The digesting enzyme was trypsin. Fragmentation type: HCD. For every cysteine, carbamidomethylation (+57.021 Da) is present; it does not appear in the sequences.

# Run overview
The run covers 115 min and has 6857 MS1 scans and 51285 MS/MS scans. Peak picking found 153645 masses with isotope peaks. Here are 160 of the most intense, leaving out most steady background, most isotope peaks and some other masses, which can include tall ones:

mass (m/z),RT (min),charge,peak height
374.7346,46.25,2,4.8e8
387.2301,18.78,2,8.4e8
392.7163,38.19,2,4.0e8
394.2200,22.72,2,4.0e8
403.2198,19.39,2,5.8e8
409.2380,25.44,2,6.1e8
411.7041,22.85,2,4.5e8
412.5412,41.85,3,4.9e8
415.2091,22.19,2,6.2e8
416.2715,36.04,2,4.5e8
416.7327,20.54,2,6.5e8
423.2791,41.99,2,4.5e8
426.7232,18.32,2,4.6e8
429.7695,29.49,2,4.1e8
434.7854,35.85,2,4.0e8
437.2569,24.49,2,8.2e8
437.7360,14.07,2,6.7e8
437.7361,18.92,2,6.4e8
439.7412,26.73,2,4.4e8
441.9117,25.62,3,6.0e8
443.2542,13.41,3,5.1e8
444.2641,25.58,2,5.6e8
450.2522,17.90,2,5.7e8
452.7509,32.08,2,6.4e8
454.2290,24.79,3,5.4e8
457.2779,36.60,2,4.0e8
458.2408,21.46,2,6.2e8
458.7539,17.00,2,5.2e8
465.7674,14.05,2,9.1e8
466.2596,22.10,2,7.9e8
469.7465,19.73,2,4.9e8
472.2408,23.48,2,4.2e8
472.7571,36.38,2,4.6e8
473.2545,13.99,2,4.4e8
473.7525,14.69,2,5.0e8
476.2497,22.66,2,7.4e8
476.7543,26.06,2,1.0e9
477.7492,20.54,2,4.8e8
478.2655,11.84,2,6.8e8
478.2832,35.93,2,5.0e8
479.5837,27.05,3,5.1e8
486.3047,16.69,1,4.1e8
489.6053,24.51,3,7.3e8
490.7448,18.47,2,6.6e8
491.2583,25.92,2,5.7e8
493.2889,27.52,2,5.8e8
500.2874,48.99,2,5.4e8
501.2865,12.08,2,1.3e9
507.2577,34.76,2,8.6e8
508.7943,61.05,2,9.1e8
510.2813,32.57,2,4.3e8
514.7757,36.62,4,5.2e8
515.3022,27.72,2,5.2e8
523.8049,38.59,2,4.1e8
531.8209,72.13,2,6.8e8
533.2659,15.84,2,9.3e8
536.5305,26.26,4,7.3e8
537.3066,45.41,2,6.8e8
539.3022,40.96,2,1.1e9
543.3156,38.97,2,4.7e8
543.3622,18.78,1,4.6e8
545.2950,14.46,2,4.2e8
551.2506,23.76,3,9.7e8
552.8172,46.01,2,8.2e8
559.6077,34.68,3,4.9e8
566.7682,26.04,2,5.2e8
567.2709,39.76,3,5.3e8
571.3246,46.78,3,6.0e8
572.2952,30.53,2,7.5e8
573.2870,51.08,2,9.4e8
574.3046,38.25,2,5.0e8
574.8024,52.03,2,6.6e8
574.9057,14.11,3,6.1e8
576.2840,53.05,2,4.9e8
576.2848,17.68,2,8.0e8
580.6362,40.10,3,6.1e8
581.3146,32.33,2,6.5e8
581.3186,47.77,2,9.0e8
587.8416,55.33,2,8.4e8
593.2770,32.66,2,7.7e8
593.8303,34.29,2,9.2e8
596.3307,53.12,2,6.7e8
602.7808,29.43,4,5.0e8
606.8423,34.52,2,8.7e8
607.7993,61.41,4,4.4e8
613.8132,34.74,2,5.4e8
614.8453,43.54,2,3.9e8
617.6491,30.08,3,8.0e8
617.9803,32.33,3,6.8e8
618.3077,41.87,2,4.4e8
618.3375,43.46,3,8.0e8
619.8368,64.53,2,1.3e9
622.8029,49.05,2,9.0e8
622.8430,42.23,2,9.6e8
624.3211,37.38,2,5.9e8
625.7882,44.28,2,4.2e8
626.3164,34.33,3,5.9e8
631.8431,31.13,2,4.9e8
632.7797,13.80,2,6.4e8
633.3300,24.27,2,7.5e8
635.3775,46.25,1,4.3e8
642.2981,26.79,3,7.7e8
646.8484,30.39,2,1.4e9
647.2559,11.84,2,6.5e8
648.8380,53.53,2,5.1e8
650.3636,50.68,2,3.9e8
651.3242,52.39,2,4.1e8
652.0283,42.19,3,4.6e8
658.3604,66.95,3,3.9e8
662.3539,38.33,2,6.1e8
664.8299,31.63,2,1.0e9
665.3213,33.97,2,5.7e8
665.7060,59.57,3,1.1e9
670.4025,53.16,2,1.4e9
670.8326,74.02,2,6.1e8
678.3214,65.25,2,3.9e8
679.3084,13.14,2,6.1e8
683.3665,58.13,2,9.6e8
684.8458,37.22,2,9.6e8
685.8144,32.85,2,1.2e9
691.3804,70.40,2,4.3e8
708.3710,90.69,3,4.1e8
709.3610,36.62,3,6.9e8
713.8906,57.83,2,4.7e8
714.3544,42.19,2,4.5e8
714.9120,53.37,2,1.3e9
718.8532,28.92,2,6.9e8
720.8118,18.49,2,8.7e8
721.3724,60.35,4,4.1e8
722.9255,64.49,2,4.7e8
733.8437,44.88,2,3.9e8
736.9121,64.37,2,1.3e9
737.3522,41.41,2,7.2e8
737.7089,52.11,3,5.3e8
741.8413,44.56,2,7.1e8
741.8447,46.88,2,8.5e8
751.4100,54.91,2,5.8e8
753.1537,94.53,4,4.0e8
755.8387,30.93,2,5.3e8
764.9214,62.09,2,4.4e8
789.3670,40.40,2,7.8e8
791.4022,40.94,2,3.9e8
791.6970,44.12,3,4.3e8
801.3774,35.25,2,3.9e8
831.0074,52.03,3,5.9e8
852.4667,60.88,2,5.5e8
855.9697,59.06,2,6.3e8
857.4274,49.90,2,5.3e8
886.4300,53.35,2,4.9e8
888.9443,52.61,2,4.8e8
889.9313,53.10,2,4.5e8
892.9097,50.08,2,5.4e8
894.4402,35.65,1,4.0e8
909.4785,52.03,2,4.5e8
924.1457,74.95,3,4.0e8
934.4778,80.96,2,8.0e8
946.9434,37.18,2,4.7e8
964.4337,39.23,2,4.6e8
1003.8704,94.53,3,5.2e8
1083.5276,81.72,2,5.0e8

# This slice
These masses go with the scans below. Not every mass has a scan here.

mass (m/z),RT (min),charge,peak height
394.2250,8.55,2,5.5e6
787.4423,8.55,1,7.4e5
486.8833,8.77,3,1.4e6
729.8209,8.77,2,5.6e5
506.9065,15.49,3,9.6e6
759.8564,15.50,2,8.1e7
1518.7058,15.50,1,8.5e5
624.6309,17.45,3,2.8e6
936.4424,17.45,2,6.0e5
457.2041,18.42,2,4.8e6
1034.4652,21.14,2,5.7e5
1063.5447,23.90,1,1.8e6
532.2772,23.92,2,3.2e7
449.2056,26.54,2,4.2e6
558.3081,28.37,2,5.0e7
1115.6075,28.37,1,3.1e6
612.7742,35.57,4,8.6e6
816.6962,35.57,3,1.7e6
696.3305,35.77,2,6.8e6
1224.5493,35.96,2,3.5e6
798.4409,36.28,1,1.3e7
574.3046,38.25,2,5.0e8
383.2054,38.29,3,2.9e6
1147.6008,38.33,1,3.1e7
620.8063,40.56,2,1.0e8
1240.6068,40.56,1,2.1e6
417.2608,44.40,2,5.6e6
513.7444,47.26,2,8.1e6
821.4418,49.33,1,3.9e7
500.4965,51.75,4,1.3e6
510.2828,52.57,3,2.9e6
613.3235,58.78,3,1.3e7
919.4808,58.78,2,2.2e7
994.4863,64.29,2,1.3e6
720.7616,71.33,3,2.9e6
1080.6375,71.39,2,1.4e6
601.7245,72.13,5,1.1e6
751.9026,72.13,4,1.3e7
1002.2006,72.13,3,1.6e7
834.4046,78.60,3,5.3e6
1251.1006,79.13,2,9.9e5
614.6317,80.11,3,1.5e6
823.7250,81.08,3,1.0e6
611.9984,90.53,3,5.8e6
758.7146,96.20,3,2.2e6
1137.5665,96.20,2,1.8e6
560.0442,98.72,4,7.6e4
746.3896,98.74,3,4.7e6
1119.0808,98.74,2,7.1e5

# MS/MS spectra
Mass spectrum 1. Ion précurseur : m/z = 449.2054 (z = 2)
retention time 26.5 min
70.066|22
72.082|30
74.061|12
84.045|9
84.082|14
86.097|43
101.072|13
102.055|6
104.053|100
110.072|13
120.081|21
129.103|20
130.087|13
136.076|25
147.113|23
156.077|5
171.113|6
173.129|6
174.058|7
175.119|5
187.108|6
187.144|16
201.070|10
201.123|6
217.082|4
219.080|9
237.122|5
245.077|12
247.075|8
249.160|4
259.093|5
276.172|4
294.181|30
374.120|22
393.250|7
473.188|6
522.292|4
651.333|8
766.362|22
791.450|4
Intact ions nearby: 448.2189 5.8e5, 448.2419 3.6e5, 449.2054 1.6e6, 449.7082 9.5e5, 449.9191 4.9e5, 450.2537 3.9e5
Shortlist: {"MDEEVFK": "almost certain"}
Identified fragments: 147.113 y1, 294.181 y2, 393.250 y3, 522.292 y4, 651.333 y5, 766.362 y6, 247.075 b2, 129.103 y1-H2O, 130.087 y1-NH3, 276.172 y2-H2O, 219.080 a2, 217.082 int DE-CO, 245.077 int DE, 259.093 int EE, 374.120 int DEE, 473.188 int DEEV, 72.082 imm. V, 84.045 imm. E-H2O, 84.082 imm. K-NH3, 102.055 imm. E, 104.053 imm. M, 120.081 imm. F

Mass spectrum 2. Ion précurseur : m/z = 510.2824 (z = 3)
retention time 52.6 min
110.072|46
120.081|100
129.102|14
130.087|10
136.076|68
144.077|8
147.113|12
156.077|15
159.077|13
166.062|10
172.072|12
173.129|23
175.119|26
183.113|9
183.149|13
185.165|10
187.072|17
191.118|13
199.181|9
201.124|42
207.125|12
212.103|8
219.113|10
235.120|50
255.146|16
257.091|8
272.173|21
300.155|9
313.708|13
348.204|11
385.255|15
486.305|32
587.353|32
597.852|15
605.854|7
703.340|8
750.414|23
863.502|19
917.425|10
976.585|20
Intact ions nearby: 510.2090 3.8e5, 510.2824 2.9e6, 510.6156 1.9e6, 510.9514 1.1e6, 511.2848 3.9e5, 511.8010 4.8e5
Shortlist: {"NGFPHLLYTTLPR": "almost certain"}
Identified fragments: 175.119 y1, 272.173 y2, 385.255 y3, 486.305 y4, 587.353 y5, 750.414 y6, 863.502 y7, 976.585 y8, 605.854 y10++, 172.072 b2, 255.146 y2-NH3, 144.077 a2, 207.125 int PH-CO, 235.120 int PH, 348.204 int PHL, 110.072 imm. H, 120.081 imm. F, 136.076 imm. Y

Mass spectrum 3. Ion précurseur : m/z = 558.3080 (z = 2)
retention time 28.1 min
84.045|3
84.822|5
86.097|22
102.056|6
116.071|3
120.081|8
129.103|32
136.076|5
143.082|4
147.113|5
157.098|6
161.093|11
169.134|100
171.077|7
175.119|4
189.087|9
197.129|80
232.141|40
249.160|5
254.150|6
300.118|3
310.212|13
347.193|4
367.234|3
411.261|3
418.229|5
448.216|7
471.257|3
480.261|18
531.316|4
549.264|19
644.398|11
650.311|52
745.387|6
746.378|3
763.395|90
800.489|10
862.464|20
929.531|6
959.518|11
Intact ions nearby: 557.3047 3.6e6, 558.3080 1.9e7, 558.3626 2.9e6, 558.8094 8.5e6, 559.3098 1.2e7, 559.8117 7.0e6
Shortlist: {"GVPVLTTTDGR": "almost certain"}
Identified fragments: 175.119 y1, 232.141 y2, 448.216 y4, 549.264 y5, 650.311 y6, 763.395 y7, 862.464 y8, 959.518 y9, 480.261 y9++, 157.098 b2, 254.150 b3, 745.387 y7-H2O, 471.257 y9-H2O++, 129.103 a2, 169.134 int VP-CO, 197.129 int VP, 310.212 int PVL, 411.261 int PVLT, 86.097 imm. L/I

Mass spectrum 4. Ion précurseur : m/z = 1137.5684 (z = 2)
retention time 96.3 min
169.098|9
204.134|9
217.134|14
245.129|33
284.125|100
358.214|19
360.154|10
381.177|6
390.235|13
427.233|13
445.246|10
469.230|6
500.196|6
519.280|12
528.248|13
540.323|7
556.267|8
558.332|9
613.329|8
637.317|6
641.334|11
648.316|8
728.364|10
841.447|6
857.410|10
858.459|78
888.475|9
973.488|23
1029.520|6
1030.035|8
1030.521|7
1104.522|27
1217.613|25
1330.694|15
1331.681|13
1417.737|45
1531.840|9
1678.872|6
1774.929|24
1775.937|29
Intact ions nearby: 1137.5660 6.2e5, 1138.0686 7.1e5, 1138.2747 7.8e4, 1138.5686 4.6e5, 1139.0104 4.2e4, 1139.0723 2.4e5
Shortlist: {"SEPADPFISLLMDPLEESVGK": "almost certain"}
Identified fragments: 204.134 y2, 390.235 y4, 519.280 y5, 648.316 y6, 858.459 y8, 973.488 y9, 1104.522 y10, 1217.613 y11, 1330.694 y12, 1417.737 y13, 1774.929 y16, 1029.520 y19++, 500.196 b5, 857.410 b8, 841.447 y8-NH3, 169.098 int PA, 217.134 int PF-CO, 245.129 int PF, 284.125 int PAD, 358.214 int PFI, 360.154 int DPF, 381.177 int PADP, 445.246 int PFIS, 469.230 int PLEE, 528.248 int PADPF, 558.332 int PFISL, 641.334 int PADPFI, 1775.937 y16 isotope

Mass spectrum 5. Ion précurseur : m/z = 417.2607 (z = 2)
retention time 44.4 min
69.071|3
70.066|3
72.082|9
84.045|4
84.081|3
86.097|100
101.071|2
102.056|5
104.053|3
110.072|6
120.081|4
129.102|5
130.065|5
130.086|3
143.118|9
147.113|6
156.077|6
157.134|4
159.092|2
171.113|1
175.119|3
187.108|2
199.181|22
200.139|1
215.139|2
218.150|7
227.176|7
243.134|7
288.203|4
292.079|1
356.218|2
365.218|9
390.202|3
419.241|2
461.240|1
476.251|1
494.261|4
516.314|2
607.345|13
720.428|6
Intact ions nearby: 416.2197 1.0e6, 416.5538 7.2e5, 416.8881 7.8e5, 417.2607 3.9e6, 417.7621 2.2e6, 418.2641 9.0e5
Shortlist: {"ILLEFAK": "almost certain"}
Identified fragments: 147.113 y1, 218.150 y2, 365.218 y3, 494.261 y4, 607.345 y5, 720.428 y6, 227.176 b2, 129.102 y1-H2O, 130.086 y1-NH3, 200.139 y2-H2O, 476.251 y4-H2O, 199.181 a2, 215.139 int LE-CO, 243.134 int LE, 356.218 int LLE, 390.202 int LEF, 461.240 int LEFA, 84.045 imm. E-H2O, 84.081 imm. K-NH3, 86.097 imm. L/I, 102.056 imm. E, 120.081 imm. F

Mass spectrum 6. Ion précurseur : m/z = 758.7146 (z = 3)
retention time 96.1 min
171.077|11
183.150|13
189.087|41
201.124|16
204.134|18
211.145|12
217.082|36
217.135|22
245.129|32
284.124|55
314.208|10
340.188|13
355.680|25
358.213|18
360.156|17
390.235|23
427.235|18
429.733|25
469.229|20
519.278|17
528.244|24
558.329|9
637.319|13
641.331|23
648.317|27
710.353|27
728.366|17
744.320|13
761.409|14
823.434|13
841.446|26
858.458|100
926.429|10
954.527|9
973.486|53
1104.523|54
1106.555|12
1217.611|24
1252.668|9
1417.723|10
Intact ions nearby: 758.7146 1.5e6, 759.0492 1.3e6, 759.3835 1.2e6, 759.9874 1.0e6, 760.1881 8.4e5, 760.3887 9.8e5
The same neutral mass as scan 4, in a different charge state and at about the same time. Shared peaks include scan 4's y4, y5, y6, y8, y9, y10, y11 and y13.
Shortlist: {"SEPADPFISLLMDPLEESVGK": "almost certain"}
Identified fragments: 204.134 y2, 390.235 y4, 519.278 y5, 648.317 y6, 761.409 y7, 858.458 y8, 429.733 y8++, 973.486 y9, 1104.523 y10, 1217.611 y11, 1417.723 y13, 217.082 b2, 744.320 b7, 926.429 b9-H2O, 189.087 a2, 183.150 int PL-CO, 201.124 int IS, 211.145 int PL, 217.135 int PF-CO, 245.129 int PF, 284.124 int PAD, 314.208 int ISL, 340.188 int PLE, 358.213 int PFI, 360.156 int DPF, 469.229 int PLEE, 528.244 int PADPF, 558.329 int PFISL, 641.331 int PADPFI

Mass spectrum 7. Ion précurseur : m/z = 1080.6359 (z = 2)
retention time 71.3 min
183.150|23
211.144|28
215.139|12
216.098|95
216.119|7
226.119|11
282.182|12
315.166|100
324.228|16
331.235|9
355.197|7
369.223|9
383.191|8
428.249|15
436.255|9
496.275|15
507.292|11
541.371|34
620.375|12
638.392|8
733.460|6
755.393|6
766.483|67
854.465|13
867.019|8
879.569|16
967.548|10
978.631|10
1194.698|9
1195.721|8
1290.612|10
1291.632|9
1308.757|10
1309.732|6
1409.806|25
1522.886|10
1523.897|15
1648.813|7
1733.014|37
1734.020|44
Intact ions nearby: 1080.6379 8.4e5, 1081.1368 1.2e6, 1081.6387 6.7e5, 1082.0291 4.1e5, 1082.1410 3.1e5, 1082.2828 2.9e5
Shortlist: {"TNVLPIITNSEVLPQPIAIK": "almost certain"}
Identified fragments: 331.235 y3, 541.371 y5, 766.483 y7, 879.569 y8, 978.631 y9, 1194.698 y11, 1308.757 y12, 1409.806 y13, 1522.886 y14, 1733.014 y16, 867.019 y16++, 216.098 b2, 315.166 b3, 428.249 b4, 638.392 b6, 507.292 b5-H2O, 620.375 b6-H2O, 733.460 b7-H2O, 183.150 int LP-CO, 211.144 int LP, 215.139 int IT, 226.119 int PQ, 282.182 int PIA, 324.228 int LPI, 436.255 int LPQP, 1523.897 y14 isotope, 1734.020 y16 isotope

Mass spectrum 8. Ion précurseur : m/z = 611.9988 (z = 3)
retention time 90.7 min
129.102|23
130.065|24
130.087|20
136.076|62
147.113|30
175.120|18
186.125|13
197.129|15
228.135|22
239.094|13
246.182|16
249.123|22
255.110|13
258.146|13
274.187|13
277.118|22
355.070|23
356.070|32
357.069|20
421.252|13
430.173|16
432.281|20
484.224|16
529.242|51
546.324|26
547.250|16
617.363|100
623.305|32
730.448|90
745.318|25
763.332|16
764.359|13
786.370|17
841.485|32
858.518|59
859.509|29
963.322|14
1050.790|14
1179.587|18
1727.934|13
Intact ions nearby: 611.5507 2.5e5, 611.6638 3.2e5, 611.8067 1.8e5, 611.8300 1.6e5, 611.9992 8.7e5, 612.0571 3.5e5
Shortlist: unknown

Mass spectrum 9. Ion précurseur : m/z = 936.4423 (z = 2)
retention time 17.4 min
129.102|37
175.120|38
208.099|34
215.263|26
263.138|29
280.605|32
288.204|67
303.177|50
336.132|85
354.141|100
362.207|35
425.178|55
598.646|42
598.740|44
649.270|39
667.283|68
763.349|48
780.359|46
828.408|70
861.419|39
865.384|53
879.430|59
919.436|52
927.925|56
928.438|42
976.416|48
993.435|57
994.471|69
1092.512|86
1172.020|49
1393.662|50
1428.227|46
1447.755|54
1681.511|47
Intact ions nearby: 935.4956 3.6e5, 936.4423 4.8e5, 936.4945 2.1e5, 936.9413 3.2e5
Shortlist: {"ESHANQLVQSSAEETNK": "almost certain"}
Identified fragments: 362.207 y3, 865.384 y8, 993.435 y9, 1092.512 y10, 828.408 y15++, 354.141 b3, 425.178 b4, 667.283 b6, 780.359 b7, 879.430 b8, 129.102 y1-H2O, 976.416 y9-NH3, 336.132 b3-H2O, 649.270 b6-H2O, 763.349 b7-NH3, 861.419 b8-H2O, 927.925 parent-NH3++

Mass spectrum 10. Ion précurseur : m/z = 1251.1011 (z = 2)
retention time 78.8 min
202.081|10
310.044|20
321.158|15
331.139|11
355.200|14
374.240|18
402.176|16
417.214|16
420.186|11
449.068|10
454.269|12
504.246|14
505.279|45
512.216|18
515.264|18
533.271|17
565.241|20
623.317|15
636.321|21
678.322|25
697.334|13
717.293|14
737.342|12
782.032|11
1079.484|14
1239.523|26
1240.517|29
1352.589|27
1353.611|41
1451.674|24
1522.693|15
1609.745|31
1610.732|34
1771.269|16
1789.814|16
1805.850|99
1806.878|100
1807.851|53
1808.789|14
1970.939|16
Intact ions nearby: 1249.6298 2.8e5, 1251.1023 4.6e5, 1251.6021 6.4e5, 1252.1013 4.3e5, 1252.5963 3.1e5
Shortlist: {"ALSGGFYPVSAVLCDDNVMMNIK": "almost certain"}
Identified fragments: 374.240 y3, 505.279 y4, 636.321 y5, 1079.484 y9, 1239.523 y10, 1352.589 y11, 1451.674 y12, 1522.693 y13, 1609.745 y14, 1805.850 y16, 533.271 b6, 515.264 b6-H2O, 678.322 b7-H2O, 202.081 int SGG, 355.200 int PVSA, 1240.517 y10 isotope

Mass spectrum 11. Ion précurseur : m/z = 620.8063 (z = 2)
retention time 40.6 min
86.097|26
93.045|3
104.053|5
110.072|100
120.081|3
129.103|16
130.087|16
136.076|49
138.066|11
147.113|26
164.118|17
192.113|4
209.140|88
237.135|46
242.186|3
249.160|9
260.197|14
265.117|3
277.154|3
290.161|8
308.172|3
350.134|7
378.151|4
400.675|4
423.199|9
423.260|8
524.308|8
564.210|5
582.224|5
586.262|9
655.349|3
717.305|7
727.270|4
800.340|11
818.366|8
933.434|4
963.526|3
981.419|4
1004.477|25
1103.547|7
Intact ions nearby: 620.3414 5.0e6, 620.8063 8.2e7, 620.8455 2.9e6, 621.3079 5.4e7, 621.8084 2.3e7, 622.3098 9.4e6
Shortlist: {"HVADYMTYLK": "almost certain"}
Identified fragments: 147.113 y1, 260.197 y2, 423.260 y3, 524.308 y4, 655.349 y5, 933.434 y7, 1004.477 y8, 1103.547 y9, 237.135 b2, 308.172 b3, 423.199 b4, 586.262 b5, 717.305 b6, 981.419 b8, 129.103 y1-H2O, 130.087 y1-NH3, 242.186 y2-H2O, 290.161 b3-H2O, 800.340 b7-H2O, 400.675 b7-H2O++, 209.140 a2, 249.160 int YL-CO, 265.117 int TY, 277.154 int YL, 350.134 int ADY, 86.097 imm. L/I, 104.053 imm. M, 110.072 imm. H, 136.076 imm. Y

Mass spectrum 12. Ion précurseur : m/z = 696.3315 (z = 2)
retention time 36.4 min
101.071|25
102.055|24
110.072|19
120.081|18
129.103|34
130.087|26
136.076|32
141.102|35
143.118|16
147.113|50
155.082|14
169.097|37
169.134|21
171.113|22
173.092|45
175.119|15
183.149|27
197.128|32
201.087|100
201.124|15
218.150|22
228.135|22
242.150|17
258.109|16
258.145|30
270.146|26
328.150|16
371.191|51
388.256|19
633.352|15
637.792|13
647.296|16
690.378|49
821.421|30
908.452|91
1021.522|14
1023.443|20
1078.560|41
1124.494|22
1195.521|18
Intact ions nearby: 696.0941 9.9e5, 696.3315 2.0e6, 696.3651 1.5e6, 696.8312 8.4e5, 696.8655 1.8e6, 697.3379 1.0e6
Shortlist: {"VPATWEMTAEEK": "highly likely"}
Identified fragments: 147.113 y1, 1023.443 y8, 1124.494 y9, 1195.521 y10, 197.128 b2, 129.103 y1-H2O, 130.087 y1-NH3, 258.145 y2-H2O, 637.792 y11-H2O++, 169.134 a2, 270.146 int PAT, 102.055 imm. E

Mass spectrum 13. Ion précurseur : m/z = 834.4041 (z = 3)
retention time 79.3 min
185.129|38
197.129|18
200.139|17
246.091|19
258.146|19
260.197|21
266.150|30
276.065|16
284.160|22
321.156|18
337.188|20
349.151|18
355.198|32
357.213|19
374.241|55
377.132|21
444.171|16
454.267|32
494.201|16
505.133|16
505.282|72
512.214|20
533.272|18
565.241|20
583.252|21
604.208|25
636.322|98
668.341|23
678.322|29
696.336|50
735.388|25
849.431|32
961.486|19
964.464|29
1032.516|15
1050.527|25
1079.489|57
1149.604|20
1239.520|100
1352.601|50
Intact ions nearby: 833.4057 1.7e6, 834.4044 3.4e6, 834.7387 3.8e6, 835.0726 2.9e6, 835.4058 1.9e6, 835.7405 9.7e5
Same neutral mass as scan 10, at another charge and at about the same time. Shared peaks include that scan's b6, y3, y4, y5, y9, y10 and y11.
Shortlist: {"ALSGGFYPVSAVLCDDNVMMNIK": "almost certain"}
Identified fragments: 260.197 y2, 374.241 y3, 505.282 y4, 636.322 y5, 735.388 y6, 849.431 y7, 964.464 y8, 1079.489 y9, 1239.520 y10, 1352.601 y11, 185.129 b2, 533.272 b6, 696.336 b7, 1050.527 b11, 1149.604 b12, 357.213 y3-NH3, 678.322 b7-H2O, 961.486 b10-H2O, 1032.516 b11-H2O, 668.341 a7, 197.129 int PV, 246.091 int MN, 258.146 int LSG, 266.150 int PVS-H2O, 276.065 int CD, 284.160 int PVS, 349.151 int SGGF, 355.198 int PVSA, 377.132 int MMN, 444.171 int DDNV, 454.267 int PVSAV, 505.133 int CDDN

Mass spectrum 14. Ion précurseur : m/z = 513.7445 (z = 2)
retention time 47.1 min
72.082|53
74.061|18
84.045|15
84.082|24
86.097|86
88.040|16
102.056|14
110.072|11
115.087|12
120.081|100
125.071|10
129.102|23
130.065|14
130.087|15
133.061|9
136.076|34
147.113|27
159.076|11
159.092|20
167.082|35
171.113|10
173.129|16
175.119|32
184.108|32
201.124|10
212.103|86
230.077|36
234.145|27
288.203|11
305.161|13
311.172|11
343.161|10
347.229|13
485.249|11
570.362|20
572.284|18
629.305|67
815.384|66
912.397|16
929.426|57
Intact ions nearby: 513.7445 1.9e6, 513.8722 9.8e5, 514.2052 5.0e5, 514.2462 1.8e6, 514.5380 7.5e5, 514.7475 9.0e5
Shortlist: {"PNWGSYFR": "almost certain"}
Identified fragments: 175.119 y1, 485.249 y3, 572.284 y4, 629.305 y5, 815.384 y6, 929.426 y7, 212.103 b2, 305.161 y2-NH3, 912.397 y7-NH3, 184.108 a2, 120.081 imm. F, 136.076 imm. Y, 159.092 imm. W

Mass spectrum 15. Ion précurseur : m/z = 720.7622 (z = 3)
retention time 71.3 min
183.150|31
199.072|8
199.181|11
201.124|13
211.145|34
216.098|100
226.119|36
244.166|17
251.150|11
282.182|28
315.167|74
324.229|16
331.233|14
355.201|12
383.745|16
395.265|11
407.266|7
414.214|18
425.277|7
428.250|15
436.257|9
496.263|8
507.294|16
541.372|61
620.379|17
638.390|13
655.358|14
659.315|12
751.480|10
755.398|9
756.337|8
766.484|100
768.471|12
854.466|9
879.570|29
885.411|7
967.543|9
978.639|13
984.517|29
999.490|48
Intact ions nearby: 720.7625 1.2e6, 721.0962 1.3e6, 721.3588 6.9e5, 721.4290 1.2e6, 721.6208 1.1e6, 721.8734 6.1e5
The same neutral mass as scan 7, at another charge and at about the same time. The peaks in common include that scan's b3, b4, b6, y3, y5, y7, y8 and y9.
Shortlist: {"TNVLPIITNSEVLPQPIAIK": "almost certain"}
Identified fragments: 331.233 y3, 541.372 y5, 766.484 y7, 383.745 y7++, 879.570 y8, 978.639 y9, 216.098 b2, 315.167 b3, 428.250 b4, 638.390 b6, 751.480 b7, 199.072 b2-NH3, 507.294 b5-H2O, 620.379 b6-H2O, 183.150 int LP-CO, 211.145 int LP, 226.119 int PQ, 282.182 int PIA, 324.229 int LPI, 395.265 int PIAI, 425.277 int PIIT, 436.257 int LPQP

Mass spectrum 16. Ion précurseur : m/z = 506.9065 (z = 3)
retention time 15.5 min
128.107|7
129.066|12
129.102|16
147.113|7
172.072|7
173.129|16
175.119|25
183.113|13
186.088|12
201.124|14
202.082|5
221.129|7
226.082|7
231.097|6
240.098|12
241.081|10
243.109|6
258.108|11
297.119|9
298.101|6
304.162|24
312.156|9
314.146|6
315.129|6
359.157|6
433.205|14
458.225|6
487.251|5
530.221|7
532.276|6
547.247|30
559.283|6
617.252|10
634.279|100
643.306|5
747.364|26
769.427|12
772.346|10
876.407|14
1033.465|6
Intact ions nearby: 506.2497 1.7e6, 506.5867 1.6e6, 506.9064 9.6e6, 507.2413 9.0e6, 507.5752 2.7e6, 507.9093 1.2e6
Shortlist: {"VTEQGQELSNEER": "almost certain"}
Identified fragments: 175.119 y1, 304.162 y2, 433.205 y3, 547.247 y4, 634.279 y5, 747.364 y6, 876.407 y7, 201.124 b2, 458.225 b4, 643.306 b6, 772.346 b7, 530.221 y4-NH3, 617.252 y5-NH3, 183.113 b2-H2O, 312.156 b3-H2O, 173.129 a2, 186.088 int QG, 202.082 int SN, 231.097 int TE, 240.098 int EQ-H2O, 258.108 int EQ, 297.119 int EQG-H2O, 314.146 int QGQ, 315.129 int EQG, 359.157 int TEQ

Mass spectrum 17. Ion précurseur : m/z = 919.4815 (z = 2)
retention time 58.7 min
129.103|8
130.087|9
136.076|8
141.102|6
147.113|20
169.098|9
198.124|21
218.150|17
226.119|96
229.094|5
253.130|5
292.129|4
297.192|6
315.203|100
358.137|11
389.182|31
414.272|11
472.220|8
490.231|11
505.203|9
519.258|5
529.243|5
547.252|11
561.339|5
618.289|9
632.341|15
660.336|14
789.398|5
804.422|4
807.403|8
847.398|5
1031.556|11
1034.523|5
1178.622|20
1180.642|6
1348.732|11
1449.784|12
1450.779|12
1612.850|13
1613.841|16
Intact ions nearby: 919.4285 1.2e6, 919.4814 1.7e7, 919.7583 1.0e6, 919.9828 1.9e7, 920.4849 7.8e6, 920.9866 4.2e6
Shortlist: {"PQYTGIFINNEFVPAK": "almost certain"}
Identified fragments: 147.113 y1, 218.150 y2, 315.203 y3, 414.272 y4, 561.339 y5, 804.422 y7, 1031.556 y9, 1178.622 y10, 1348.732 y12, 1449.784 y13, 1612.850 y14, 226.119 b2, 389.182 b3, 490.231 b4, 547.252 b5, 660.336 b6, 807.403 b7, 1034.523 b9, 129.103 y1-H2O, 130.087 y1-NH3, 297.192 y3-H2O, 472.220 b4-H2O, 529.243 b5-H2O, 789.398 b7-H2O, 198.124 a2, 519.258 a5, 632.341 a6, 141.102 int PA-CO, 169.098 int PA, 229.094 int NN, 292.129 int QY, 358.137 int NNE, 505.203 int NNEF, 136.076 imm. Y, 1450.779 y13 isotope, 1613.841 y14 isotope

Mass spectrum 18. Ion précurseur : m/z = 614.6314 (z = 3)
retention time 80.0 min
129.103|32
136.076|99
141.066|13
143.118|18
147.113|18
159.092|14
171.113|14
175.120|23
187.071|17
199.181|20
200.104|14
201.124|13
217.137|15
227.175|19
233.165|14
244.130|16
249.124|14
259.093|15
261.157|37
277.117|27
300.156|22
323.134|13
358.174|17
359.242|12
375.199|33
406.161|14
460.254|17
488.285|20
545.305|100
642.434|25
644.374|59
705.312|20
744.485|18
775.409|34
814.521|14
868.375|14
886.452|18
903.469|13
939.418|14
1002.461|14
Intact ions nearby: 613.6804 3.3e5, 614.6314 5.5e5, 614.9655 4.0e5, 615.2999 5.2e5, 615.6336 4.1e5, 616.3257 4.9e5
Shortlist: {"ADLFEEYAQMVGLNNK": "almost certain"}
Identified fragments: 147.113 y1, 261.157 y2, 375.199 y3, 488.285 y4, 545.305 y5, 644.374 y6, 775.409 y7, 903.469 y8, 187.071 b2, 300.156 b3, 705.312 b6, 868.375 b7, 939.418 b8, 129.103 y1-H2O, 244.130 y2-NH3, 358.174 y3-NH3, 886.452 y8-NH3, 143.118 int GL-CO, 171.113 int GL, 200.104 int AQ, 249.124 int FE-CO, 259.093 int EE, 277.117 int FE, 406.161 int FEE, 136.076 imm. Y

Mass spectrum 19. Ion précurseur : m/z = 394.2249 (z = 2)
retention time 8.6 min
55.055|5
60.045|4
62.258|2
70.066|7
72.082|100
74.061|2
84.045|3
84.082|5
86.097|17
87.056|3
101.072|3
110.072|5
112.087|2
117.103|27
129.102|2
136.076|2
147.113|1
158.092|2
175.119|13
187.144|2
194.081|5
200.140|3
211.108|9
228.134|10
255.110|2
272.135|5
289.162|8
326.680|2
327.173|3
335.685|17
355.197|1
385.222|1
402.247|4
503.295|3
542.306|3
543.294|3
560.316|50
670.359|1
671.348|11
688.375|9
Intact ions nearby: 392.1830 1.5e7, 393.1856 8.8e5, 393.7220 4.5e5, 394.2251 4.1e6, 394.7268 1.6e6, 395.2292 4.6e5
Shortlist: {"VQGTLNR": "almost certain"}
Identified fragments: 175.119 y1, 289.162 y2, 402.247 y3, 503.295 y4, 560.316 y5, 688.375 y6, 228.134 b2, 158.092 y1-NH3, 272.135 y2-NH3, 542.306 y5-H2O, 543.294 y5-NH3, 670.359 y6-H2O, 671.348 y6-NH3, 335.685 y6-H2O++, 211.108 b2-NH3, 200.140 a2, 385.222 parent-H2O++, 72.082 imm. V, 74.061 imm. T, 84.045 imm. Q-NH3, 86.097 imm. L/I, 87.056 imm. N, 101.072 imm. Q, 112.087 imm. R-NH3

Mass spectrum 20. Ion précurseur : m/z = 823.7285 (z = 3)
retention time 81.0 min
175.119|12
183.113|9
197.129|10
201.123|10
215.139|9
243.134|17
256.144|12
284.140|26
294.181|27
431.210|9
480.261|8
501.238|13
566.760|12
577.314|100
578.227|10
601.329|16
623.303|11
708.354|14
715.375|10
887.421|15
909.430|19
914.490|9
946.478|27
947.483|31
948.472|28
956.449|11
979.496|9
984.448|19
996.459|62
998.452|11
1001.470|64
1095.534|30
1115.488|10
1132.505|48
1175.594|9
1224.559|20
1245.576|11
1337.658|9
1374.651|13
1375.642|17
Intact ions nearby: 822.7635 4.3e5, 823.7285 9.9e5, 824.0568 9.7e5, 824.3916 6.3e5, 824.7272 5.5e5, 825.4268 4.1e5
Shortlist: {"VPISGFNGDNMLEVSSNMPWFK": "more likely than not", "PVISGFNGDNMLEVSSNMPWFK": "less likely"}
Identified fragments (first sequence): 294.181 y2, 480.261 y3, 577.314 y4, 708.354 y5, 909.430 y7, 996.459 y8, 1095.534 y9, 1224.559 y10, 1337.658 y11, 197.129 b2, 601.329 b6, 715.375 b7, 887.421 b9, 1001.470 b10, 1132.505 b11, 1374.651 b13, 984.448 b10-NH3, 1115.488 b11-NH3, 183.113 int IS-H2O, 201.123 int IS, 215.139 int LE-CO, 243.134 int LE, 256.144 int PW-CO, 284.140 int PW, 431.210 int PWF

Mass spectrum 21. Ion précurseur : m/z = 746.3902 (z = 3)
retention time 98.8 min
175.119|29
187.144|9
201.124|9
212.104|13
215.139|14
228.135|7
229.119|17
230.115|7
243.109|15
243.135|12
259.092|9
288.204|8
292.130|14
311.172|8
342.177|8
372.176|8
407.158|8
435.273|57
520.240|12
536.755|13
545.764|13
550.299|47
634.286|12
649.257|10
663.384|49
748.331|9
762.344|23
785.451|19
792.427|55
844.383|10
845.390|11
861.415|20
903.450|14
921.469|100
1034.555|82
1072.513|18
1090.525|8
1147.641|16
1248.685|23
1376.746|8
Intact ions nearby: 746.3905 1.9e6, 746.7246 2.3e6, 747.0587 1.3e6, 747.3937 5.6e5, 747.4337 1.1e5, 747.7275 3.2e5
Shortlist: {"IDYQNQVQTLLEEIDFLR": "almost certain"}
Identified fragments: 175.119 y1, 288.204 y2, 435.273 y3, 550.299 y4, 663.384 y5, 792.427 y6, 921.469 y7, 1034.555 y8, 1147.641 y9, 1248.685 y10, 1376.746 y11, 229.119 b2, 520.240 b4, 634.286 b5, 762.344 b6, 861.415 b7, 1090.525 b9, 844.383 b7-NH3, 1072.513 b9-H2O, 201.124 a2, 187.144 int TL-CO, 212.104 int QT-H2O, 215.139 int TL, 228.135 int QV, 230.115 int QT, 243.109 int QN, 243.135 int LE, 259.092 int EE, 292.130 int YQ, 342.177 int NQV, 372.176 int LEE, 407.158 int DYQ, 845.390 b7-NH3 isotope

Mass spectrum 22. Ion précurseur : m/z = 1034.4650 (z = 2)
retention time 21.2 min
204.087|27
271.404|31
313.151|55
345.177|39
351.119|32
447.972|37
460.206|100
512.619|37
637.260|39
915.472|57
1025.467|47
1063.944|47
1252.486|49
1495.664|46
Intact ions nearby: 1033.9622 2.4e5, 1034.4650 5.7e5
Shortlist: {"TTQEINKEDEELCNESK picked at isotope +1": "about even"}
Identified fragments: 637.260 y5, 1252.486 y10, 460.206 b4, 345.177 y3-H2O, 313.151 b3-H2O, 1025.467 parent-NH3++

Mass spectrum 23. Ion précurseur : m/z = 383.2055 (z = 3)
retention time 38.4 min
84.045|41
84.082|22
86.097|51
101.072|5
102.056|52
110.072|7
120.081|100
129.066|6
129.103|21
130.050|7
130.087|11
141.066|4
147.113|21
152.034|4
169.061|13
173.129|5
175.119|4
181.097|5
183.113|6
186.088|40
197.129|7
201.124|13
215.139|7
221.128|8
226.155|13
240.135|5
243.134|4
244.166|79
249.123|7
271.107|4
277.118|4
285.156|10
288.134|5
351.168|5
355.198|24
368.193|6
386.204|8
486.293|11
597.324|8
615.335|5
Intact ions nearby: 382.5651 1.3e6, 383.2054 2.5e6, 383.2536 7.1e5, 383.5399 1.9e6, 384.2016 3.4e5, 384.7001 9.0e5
Shortlist: {"GQVTFELEPK": "almost certain"}
Identified fragments: 147.113 y1, 244.166 y2, 486.293 y4, 615.335 y5, 186.088 b2, 285.156 b3, 386.204 b4, 129.103 y1-H2O, 130.087 y1-NH3, 226.155 y2-H2O, 355.198 y3-H2O, 597.324 y5-H2O, 169.061 b2-NH3, 368.193 b4-H2O, 173.129 int VT-CO, 183.113 int VT-H2O, 201.124 int VT, 215.139 int EL-CO, 221.128 int TF-CO, 243.134 int EL, 249.123 int TF, 277.118 int FE, 84.045 imm. E-H2O, 84.082 imm. K-NH3, 86.097 imm. L/I, 101.072 imm. Q, 102.056 imm. E, 120.081 imm. F

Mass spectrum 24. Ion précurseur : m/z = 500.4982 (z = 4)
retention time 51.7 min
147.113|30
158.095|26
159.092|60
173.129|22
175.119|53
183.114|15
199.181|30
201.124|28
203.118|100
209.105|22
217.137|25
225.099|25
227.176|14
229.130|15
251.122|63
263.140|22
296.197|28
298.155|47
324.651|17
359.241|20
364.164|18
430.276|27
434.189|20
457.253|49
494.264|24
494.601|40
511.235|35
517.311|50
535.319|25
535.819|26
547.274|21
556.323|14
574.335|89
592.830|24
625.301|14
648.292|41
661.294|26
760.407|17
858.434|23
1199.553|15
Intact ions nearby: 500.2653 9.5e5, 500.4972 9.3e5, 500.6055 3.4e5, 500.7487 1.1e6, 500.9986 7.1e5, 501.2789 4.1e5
Shortlist: {"FMLLAHSPDEPIHFGCK": "highly likely"}
Identified fragments: 147.113 y1, 364.164 y3, 511.235 y4, 648.292 y5, 324.651 y5++, 858.434 y7, 1199.553 y10, 251.122 a2

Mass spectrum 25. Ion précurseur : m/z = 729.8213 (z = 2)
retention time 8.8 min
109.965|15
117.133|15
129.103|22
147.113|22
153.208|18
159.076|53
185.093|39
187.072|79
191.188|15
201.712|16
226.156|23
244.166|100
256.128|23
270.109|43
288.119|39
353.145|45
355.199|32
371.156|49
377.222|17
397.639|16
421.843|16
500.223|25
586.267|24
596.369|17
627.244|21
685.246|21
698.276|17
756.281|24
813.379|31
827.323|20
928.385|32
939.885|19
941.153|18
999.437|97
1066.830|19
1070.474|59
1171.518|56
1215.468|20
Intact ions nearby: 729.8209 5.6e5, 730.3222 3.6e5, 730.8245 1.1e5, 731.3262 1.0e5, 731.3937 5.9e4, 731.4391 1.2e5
Shortlist: {"DATTAADSSHEEPK": "almost certain"}
Identified fragments: 147.113 y1, 244.166 y2, 813.379 y7, 999.437 y9, 500.223 y9++, 1070.474 y10, 1171.518 y11, 586.267 y11++, 187.072 b2, 288.119 b3, 1215.468 b12, 129.103 y1-H2O, 226.156 y2-H2O, 355.199 y3-H2O, 270.109 b3-H2O, 371.156 b4-H2O, 159.076 a2

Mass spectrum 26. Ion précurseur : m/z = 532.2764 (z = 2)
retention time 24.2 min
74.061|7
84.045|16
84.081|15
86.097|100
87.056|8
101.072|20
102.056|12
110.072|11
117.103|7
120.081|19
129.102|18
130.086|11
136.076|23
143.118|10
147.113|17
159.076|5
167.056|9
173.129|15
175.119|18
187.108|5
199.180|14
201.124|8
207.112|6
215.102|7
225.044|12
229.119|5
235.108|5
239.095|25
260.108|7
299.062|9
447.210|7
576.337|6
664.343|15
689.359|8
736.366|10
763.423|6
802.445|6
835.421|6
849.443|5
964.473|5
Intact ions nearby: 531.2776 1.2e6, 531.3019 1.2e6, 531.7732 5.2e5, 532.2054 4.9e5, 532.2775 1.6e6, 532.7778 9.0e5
Shortlist: {"VDICTSQIK": "almost certain"}
Identified fragments: 147.113 y1, 576.337 y5, 736.366 y6, 849.443 y7, 964.473 y8, 215.102 b2, 129.102 y1-H2O, 130.086 y1-NH3, 187.108 a2, 74.061 imm. T, 84.045 imm. Q-NH3, 84.081 imm. K-NH3, 86.097 imm. L/I, 101.072 imm. Q

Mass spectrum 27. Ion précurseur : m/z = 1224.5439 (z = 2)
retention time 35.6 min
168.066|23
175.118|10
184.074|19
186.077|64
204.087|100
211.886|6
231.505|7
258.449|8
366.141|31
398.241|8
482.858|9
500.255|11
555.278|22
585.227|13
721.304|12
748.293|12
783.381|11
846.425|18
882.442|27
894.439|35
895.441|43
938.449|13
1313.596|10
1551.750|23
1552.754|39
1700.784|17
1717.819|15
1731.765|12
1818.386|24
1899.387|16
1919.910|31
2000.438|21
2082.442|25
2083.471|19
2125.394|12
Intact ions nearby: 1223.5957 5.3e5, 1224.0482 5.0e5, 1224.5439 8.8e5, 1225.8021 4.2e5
Shortlist: {"SSAHSDYPISDQYDGPLDSTHR": "about even"}
Identified fragments: 175.118 y1, 500.255 y4, 882.442 y8, 1700.784 y15, 585.227 b6, 748.293 b7

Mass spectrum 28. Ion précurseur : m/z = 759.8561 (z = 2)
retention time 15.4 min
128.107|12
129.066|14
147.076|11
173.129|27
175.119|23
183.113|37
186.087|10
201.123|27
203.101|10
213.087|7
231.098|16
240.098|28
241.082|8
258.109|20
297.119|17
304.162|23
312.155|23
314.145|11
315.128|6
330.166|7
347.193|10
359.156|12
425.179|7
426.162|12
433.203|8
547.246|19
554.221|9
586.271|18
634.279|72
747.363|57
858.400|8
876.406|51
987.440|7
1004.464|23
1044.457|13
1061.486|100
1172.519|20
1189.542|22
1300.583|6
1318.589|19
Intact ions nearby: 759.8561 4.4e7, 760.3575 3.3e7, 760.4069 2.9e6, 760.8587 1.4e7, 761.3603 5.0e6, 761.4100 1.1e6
The same neutral mass as scan 16, in a different charge state and at about the same time. The peaks in common include that scan's b2, y1, y2, y3, y4, y5, y6 and y7.
Shortlist: {"VTEQGQELSNEER": "almost certain"}
Identified fragments: 175.119 y1, 304.162 y2, 433.203 y3, 547.246 y4, 634.279 y5, 747.363 y6, 876.406 y7, 1004.464 y8, 1061.486 y9, 1189.542 y10, 1318.589 y11, 201.123 b2, 330.166 b3, 858.400 y7-H2O, 987.440 y8-NH3, 1044.457 y9-NH3, 1172.519 y10-NH3, 586.271 y10-H2O++, 1300.583 y11-H2O, 183.113 b2-H2O, 312.155 b3-H2O, 173.129 a2, 186.087 int QG, 203.101 int TE-CO, 213.087 int TE-H2O, 231.098 int TE, 240.098 int EQ-H2O, 258.109 int EQ, 297.119 int EQG-H2O, 314.145 int QGQ, 315.128 int EQG, 359.156 int TEQ

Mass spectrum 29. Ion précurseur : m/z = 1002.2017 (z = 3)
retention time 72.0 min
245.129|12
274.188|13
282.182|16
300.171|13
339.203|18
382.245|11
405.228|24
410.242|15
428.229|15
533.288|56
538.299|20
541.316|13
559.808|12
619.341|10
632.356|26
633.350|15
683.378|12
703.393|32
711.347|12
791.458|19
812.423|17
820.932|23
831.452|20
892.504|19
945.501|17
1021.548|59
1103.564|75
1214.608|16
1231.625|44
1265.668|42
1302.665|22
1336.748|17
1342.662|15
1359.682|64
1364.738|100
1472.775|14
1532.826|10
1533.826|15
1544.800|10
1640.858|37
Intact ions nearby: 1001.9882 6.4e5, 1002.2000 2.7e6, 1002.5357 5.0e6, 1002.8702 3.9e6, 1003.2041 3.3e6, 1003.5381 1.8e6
Shortlist: {"LWQLLHTEPFVPALGAQTGNQAVQMVR": "almost certain"}
Identified fragments: 274.188 y2, 405.228 y3, 533.288 y4, 632.356 y5, 703.393 y6, 831.452 y7, 945.501 y8, 1103.564 y10, 1231.625 y11, 1302.665 y12, 1359.682 y13, 1472.775 y14, 1640.858 y16, 820.932 y16++, 300.171 b2, 428.229 b3, 541.316 b4, 791.458 b6, 892.504 b7, 1021.548 b8, 559.808 b9++, 1265.668 b10, 1364.738 b11, 1532.826 b13, 1214.608 y11-NH3, 1342.662 y13-NH3, 812.423 y16-NH3++, 1336.748 a11, 245.129 int PF, 282.182 int PAL, 339.203 int PALG, 410.242 int PALGA, 538.299 int PALGAQ, 1533.826 b13 isotope

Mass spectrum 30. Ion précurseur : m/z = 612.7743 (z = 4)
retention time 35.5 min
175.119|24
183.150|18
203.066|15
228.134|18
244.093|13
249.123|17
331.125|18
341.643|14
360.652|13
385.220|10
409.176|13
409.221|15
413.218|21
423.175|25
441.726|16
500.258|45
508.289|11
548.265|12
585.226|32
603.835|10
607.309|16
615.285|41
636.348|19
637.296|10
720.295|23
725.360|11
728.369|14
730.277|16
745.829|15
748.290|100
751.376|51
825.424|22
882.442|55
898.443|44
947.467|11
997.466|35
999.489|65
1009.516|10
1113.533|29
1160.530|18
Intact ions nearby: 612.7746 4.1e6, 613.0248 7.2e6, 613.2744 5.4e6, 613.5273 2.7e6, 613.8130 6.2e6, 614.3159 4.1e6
Shortlist: {"SSAHSDYPISDQYDGPLDSTHR": "almost certain"}
Identified fragments: 175.119 y1, 500.258 y4, 615.285 y5, 728.369 y6, 825.424 y7, 882.442 y8, 441.726 y8++, 997.466 y9, 1160.530 y10, 745.829 y13++, 585.226 b6, 748.290 b7, 423.175 b8++, 730.277 b7-H2O, 720.295 a7, 203.066 int SD, 244.093 int DQ, 331.125 int SDQ

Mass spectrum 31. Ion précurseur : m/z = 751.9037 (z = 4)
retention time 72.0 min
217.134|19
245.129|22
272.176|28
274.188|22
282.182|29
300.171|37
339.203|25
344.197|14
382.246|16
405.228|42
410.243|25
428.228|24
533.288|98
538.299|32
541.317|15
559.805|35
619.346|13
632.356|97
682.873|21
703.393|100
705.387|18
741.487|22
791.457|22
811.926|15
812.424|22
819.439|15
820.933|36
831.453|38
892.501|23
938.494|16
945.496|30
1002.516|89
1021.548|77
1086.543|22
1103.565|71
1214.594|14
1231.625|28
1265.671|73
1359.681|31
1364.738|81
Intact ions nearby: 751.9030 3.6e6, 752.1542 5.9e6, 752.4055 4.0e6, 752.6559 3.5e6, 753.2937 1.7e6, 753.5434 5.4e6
The same neutral mass as scan 29, at another charge and at about the same time. Recurring here: that scan's y5, y6, y7, y8, y10, y11, y13 and y16++.
Shortlist: {"LWQLLHTEPFVPALGAQTGNQAVQMVR": "almost certain"}
Identified fragments: 274.188 y2, 405.228 y3, 533.288 y4, 632.356 y5, 703.393 y6, 831.453 y7, 945.496 y8, 1002.516 y9, 1103.565 y10, 1231.625 y11, 1359.681 y13, 820.933 y16++, 300.171 b2, 428.228 b3, 541.317 b4, 791.457 b6, 892.501 b7, 1021.548 b8, 559.805 b9++, 1265.671 b10, 1364.738 b11, 682.873 b11++, 1086.543 y10-NH3, 1214.594 y11-NH3, 811.926 y16-H2O++, 812.424 y16-NH3++, 272.176 a2, 217.134 int PF-CO, 245.129 int PF, 282.182 int PAL, 339.203 int PALG, 344.197 int PFV, 410.243 int PALGA, 538.299 int PALGAQ

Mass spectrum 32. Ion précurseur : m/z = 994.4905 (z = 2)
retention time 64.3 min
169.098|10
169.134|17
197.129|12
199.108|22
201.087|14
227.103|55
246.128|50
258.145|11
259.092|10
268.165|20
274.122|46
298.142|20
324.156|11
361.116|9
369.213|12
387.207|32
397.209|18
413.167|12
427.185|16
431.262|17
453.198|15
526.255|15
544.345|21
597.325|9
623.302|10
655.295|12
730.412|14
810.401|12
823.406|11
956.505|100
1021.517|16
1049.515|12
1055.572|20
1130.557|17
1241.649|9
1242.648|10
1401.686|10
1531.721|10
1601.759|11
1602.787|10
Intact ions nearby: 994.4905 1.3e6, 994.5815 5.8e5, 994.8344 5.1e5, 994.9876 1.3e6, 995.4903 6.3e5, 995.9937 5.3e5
Shortlist: {"CLIAECWVPEADIGQVK": "almost certain"}
Identified fragments: 431.262 y4, 544.345 y5, 730.412 y7, 956.505 y9, 1055.572 y10, 1241.649 y11, 1401.686 y12, 1601.759 y14, 274.122 b2, 387.207 b3, 246.128 a2, 169.134 int VP-CO, 197.129 int VP, 199.108 int PE-CO, 201.087 int AE, 227.103 int PE, 298.142 int PEA, 361.116 int AEC, 397.209 int VPEA, 413.167 int PEAD, 526.255 int PEADI, 1242.648 y11 isotope

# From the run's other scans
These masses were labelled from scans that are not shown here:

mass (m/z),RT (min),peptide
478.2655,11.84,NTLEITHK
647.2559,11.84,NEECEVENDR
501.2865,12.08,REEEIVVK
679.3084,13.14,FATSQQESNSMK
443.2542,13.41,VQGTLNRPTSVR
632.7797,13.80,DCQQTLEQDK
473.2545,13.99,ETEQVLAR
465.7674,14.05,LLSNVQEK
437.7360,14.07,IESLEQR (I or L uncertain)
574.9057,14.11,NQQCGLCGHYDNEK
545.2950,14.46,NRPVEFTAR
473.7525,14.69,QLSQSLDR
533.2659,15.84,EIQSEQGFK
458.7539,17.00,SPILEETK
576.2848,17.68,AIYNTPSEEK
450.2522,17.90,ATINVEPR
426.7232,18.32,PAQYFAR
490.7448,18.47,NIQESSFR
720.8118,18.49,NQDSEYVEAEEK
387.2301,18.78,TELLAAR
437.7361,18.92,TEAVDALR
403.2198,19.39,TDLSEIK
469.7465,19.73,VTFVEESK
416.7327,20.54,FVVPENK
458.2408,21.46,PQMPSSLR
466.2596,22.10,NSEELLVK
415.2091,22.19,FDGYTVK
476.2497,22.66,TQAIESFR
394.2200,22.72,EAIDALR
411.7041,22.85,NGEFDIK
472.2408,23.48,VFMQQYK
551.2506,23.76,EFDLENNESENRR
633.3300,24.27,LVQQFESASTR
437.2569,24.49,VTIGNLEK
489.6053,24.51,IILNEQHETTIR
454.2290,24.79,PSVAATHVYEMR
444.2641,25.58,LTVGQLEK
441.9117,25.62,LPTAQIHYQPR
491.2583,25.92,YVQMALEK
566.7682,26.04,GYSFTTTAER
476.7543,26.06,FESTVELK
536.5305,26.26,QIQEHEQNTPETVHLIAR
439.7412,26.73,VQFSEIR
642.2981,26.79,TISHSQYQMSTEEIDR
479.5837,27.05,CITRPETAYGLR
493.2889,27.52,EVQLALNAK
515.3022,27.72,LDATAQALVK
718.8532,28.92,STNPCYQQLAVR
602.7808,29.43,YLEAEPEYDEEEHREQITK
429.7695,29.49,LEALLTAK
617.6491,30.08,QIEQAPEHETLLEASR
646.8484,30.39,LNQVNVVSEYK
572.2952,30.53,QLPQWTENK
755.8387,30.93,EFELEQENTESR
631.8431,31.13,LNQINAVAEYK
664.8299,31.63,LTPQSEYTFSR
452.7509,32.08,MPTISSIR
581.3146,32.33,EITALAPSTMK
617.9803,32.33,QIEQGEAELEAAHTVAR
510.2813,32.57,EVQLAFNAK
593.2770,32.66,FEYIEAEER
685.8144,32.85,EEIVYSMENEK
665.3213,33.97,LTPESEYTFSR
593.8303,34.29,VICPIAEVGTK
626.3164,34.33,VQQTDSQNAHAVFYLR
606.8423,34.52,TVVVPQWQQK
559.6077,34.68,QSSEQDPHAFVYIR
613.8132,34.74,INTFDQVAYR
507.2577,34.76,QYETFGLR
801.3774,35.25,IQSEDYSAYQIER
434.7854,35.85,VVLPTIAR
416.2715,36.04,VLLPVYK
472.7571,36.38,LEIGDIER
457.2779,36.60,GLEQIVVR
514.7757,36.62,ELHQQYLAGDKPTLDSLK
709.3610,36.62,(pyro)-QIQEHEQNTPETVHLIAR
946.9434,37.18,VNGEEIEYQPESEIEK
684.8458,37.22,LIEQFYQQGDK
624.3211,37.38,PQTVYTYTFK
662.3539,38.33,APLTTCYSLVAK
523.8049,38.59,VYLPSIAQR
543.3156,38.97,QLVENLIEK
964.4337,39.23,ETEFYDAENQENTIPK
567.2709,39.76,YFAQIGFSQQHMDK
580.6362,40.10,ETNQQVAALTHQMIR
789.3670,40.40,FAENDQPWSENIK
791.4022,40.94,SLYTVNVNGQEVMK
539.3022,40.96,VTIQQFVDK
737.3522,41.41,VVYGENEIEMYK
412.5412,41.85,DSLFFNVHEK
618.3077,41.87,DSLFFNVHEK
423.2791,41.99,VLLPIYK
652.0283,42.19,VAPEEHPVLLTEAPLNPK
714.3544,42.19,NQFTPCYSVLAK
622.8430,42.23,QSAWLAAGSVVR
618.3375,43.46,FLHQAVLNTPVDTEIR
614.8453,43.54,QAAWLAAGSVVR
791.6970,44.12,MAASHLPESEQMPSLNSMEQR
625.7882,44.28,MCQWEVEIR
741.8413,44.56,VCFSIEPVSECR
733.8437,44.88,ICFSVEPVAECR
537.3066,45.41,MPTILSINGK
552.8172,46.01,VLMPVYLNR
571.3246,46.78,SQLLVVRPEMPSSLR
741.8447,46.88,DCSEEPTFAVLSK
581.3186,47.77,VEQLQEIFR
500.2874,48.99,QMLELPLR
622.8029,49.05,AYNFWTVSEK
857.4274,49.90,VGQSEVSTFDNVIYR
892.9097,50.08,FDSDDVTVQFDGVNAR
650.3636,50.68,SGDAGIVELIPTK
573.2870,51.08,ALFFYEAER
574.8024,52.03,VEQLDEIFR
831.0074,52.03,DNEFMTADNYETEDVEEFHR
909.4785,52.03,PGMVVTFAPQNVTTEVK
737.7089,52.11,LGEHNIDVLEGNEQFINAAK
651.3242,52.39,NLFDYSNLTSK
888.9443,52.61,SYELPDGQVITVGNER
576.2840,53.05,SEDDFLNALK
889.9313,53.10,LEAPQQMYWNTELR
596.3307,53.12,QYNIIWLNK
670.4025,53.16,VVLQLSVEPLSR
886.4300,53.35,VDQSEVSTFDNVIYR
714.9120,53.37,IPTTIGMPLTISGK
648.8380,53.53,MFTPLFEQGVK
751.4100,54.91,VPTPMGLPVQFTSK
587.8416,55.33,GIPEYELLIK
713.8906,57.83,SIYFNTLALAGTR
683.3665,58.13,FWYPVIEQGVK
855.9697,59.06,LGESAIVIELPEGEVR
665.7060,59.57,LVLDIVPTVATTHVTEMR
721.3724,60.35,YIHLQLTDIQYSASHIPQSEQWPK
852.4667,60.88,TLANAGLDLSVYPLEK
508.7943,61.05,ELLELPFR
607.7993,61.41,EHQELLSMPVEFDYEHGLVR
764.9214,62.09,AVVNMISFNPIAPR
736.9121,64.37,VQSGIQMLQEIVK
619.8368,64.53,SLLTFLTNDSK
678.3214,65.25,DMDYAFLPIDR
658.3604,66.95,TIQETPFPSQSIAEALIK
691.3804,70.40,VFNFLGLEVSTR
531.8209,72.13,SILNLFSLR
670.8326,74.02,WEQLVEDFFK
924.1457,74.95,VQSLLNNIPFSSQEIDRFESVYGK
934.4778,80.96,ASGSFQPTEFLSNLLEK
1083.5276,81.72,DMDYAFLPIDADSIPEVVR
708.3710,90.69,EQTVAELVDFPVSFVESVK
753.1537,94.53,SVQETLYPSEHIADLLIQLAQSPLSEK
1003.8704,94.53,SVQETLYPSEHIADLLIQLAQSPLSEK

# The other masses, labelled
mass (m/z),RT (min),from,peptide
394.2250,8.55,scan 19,VQGTLNR
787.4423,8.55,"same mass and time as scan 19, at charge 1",VQGTLNR
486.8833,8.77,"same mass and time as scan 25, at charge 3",DATTAADSSHEEPK
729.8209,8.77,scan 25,DATTAADSSHEEPK
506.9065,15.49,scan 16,VTEQGQELSNEER
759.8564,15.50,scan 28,VTEQGQELSNEER
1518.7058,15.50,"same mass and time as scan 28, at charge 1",VTEQGQELSNEER
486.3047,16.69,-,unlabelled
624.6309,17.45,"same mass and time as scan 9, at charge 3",ESHANQLVQSSAEETNK
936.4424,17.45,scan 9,ESHANQLVQSSAEETNK
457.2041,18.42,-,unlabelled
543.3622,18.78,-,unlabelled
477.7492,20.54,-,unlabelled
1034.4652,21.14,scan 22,TTQEINKEDEELCNESK picked at isotope +1 (uncertain)
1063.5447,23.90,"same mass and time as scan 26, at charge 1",VDICTSQIK
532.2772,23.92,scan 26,VDICTSQIK
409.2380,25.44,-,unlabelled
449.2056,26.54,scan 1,MDEEVFK
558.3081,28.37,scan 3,GVPVLTTTDGR
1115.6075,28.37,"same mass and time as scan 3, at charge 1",GVPVLTTTDGR
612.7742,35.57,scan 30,SSAHSDYPISDQYDGPLDSTHR
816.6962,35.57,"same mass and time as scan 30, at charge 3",SSAHSDYPISDQYDGPLDSTHR
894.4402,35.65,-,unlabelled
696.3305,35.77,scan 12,VPATWEMTAEEK
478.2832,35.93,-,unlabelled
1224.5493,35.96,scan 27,SSAHSDYPISDQYDGPLDSTHR (uncertain)
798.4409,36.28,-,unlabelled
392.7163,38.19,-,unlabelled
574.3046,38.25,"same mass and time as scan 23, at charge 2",GQVTFELEPK
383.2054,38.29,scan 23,GQVTFELEPK
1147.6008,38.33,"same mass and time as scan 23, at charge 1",GQVTFELEPK
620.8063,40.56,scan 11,HVADYMTYLK
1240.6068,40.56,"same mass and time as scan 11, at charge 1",HVADYMTYLK
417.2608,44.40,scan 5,ILLEFAK
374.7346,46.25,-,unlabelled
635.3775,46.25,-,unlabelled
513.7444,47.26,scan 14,PNWGSYFR
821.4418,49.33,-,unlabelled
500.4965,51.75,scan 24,FMLLAHSPDEPIHFGCK
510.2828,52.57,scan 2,NGFPHLLYTTLPR
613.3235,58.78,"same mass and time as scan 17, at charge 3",PQYTGIFINNEFVPAK
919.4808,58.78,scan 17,PQYTGIFINNEFVPAK
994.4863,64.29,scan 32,CLIAECWVPEADIGQVK
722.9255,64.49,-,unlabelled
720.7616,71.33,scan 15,TNVLPIITNSEVLPQPIAIK
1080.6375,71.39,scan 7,TNVLPIITNSEVLPQPIAIK
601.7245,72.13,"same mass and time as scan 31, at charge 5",LWQLLHTEPFVPALGAQTGNQAVQMVR
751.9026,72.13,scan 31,LWQLLHTEPFVPALGAQTGNQAVQMVR
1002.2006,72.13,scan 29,LWQLLHTEPFVPALGAQTGNQAVQMVR
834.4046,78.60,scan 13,ALSGGFYPVSAVLCDDNVMMNIK
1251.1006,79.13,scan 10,ALSGGFYPVSAVLCDDNVMMNIK
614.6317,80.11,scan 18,ADLFEEYAQMVGLNNK
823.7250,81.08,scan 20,VPISGFNGDNMLEVSSNMPWFK (uncertain)
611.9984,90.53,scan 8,unlabelled
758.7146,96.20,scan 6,SEPADPFISLLMDPLEESVGK
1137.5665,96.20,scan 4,SEPADPFISLLMDPLEESVGK
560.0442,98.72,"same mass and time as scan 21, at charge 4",IDYQNQVQTLLEEIDFLR
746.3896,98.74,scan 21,IDYQNQVQTLLEEIDFLR
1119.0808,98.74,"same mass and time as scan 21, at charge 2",IDYQNQVQTLLEEIDFLR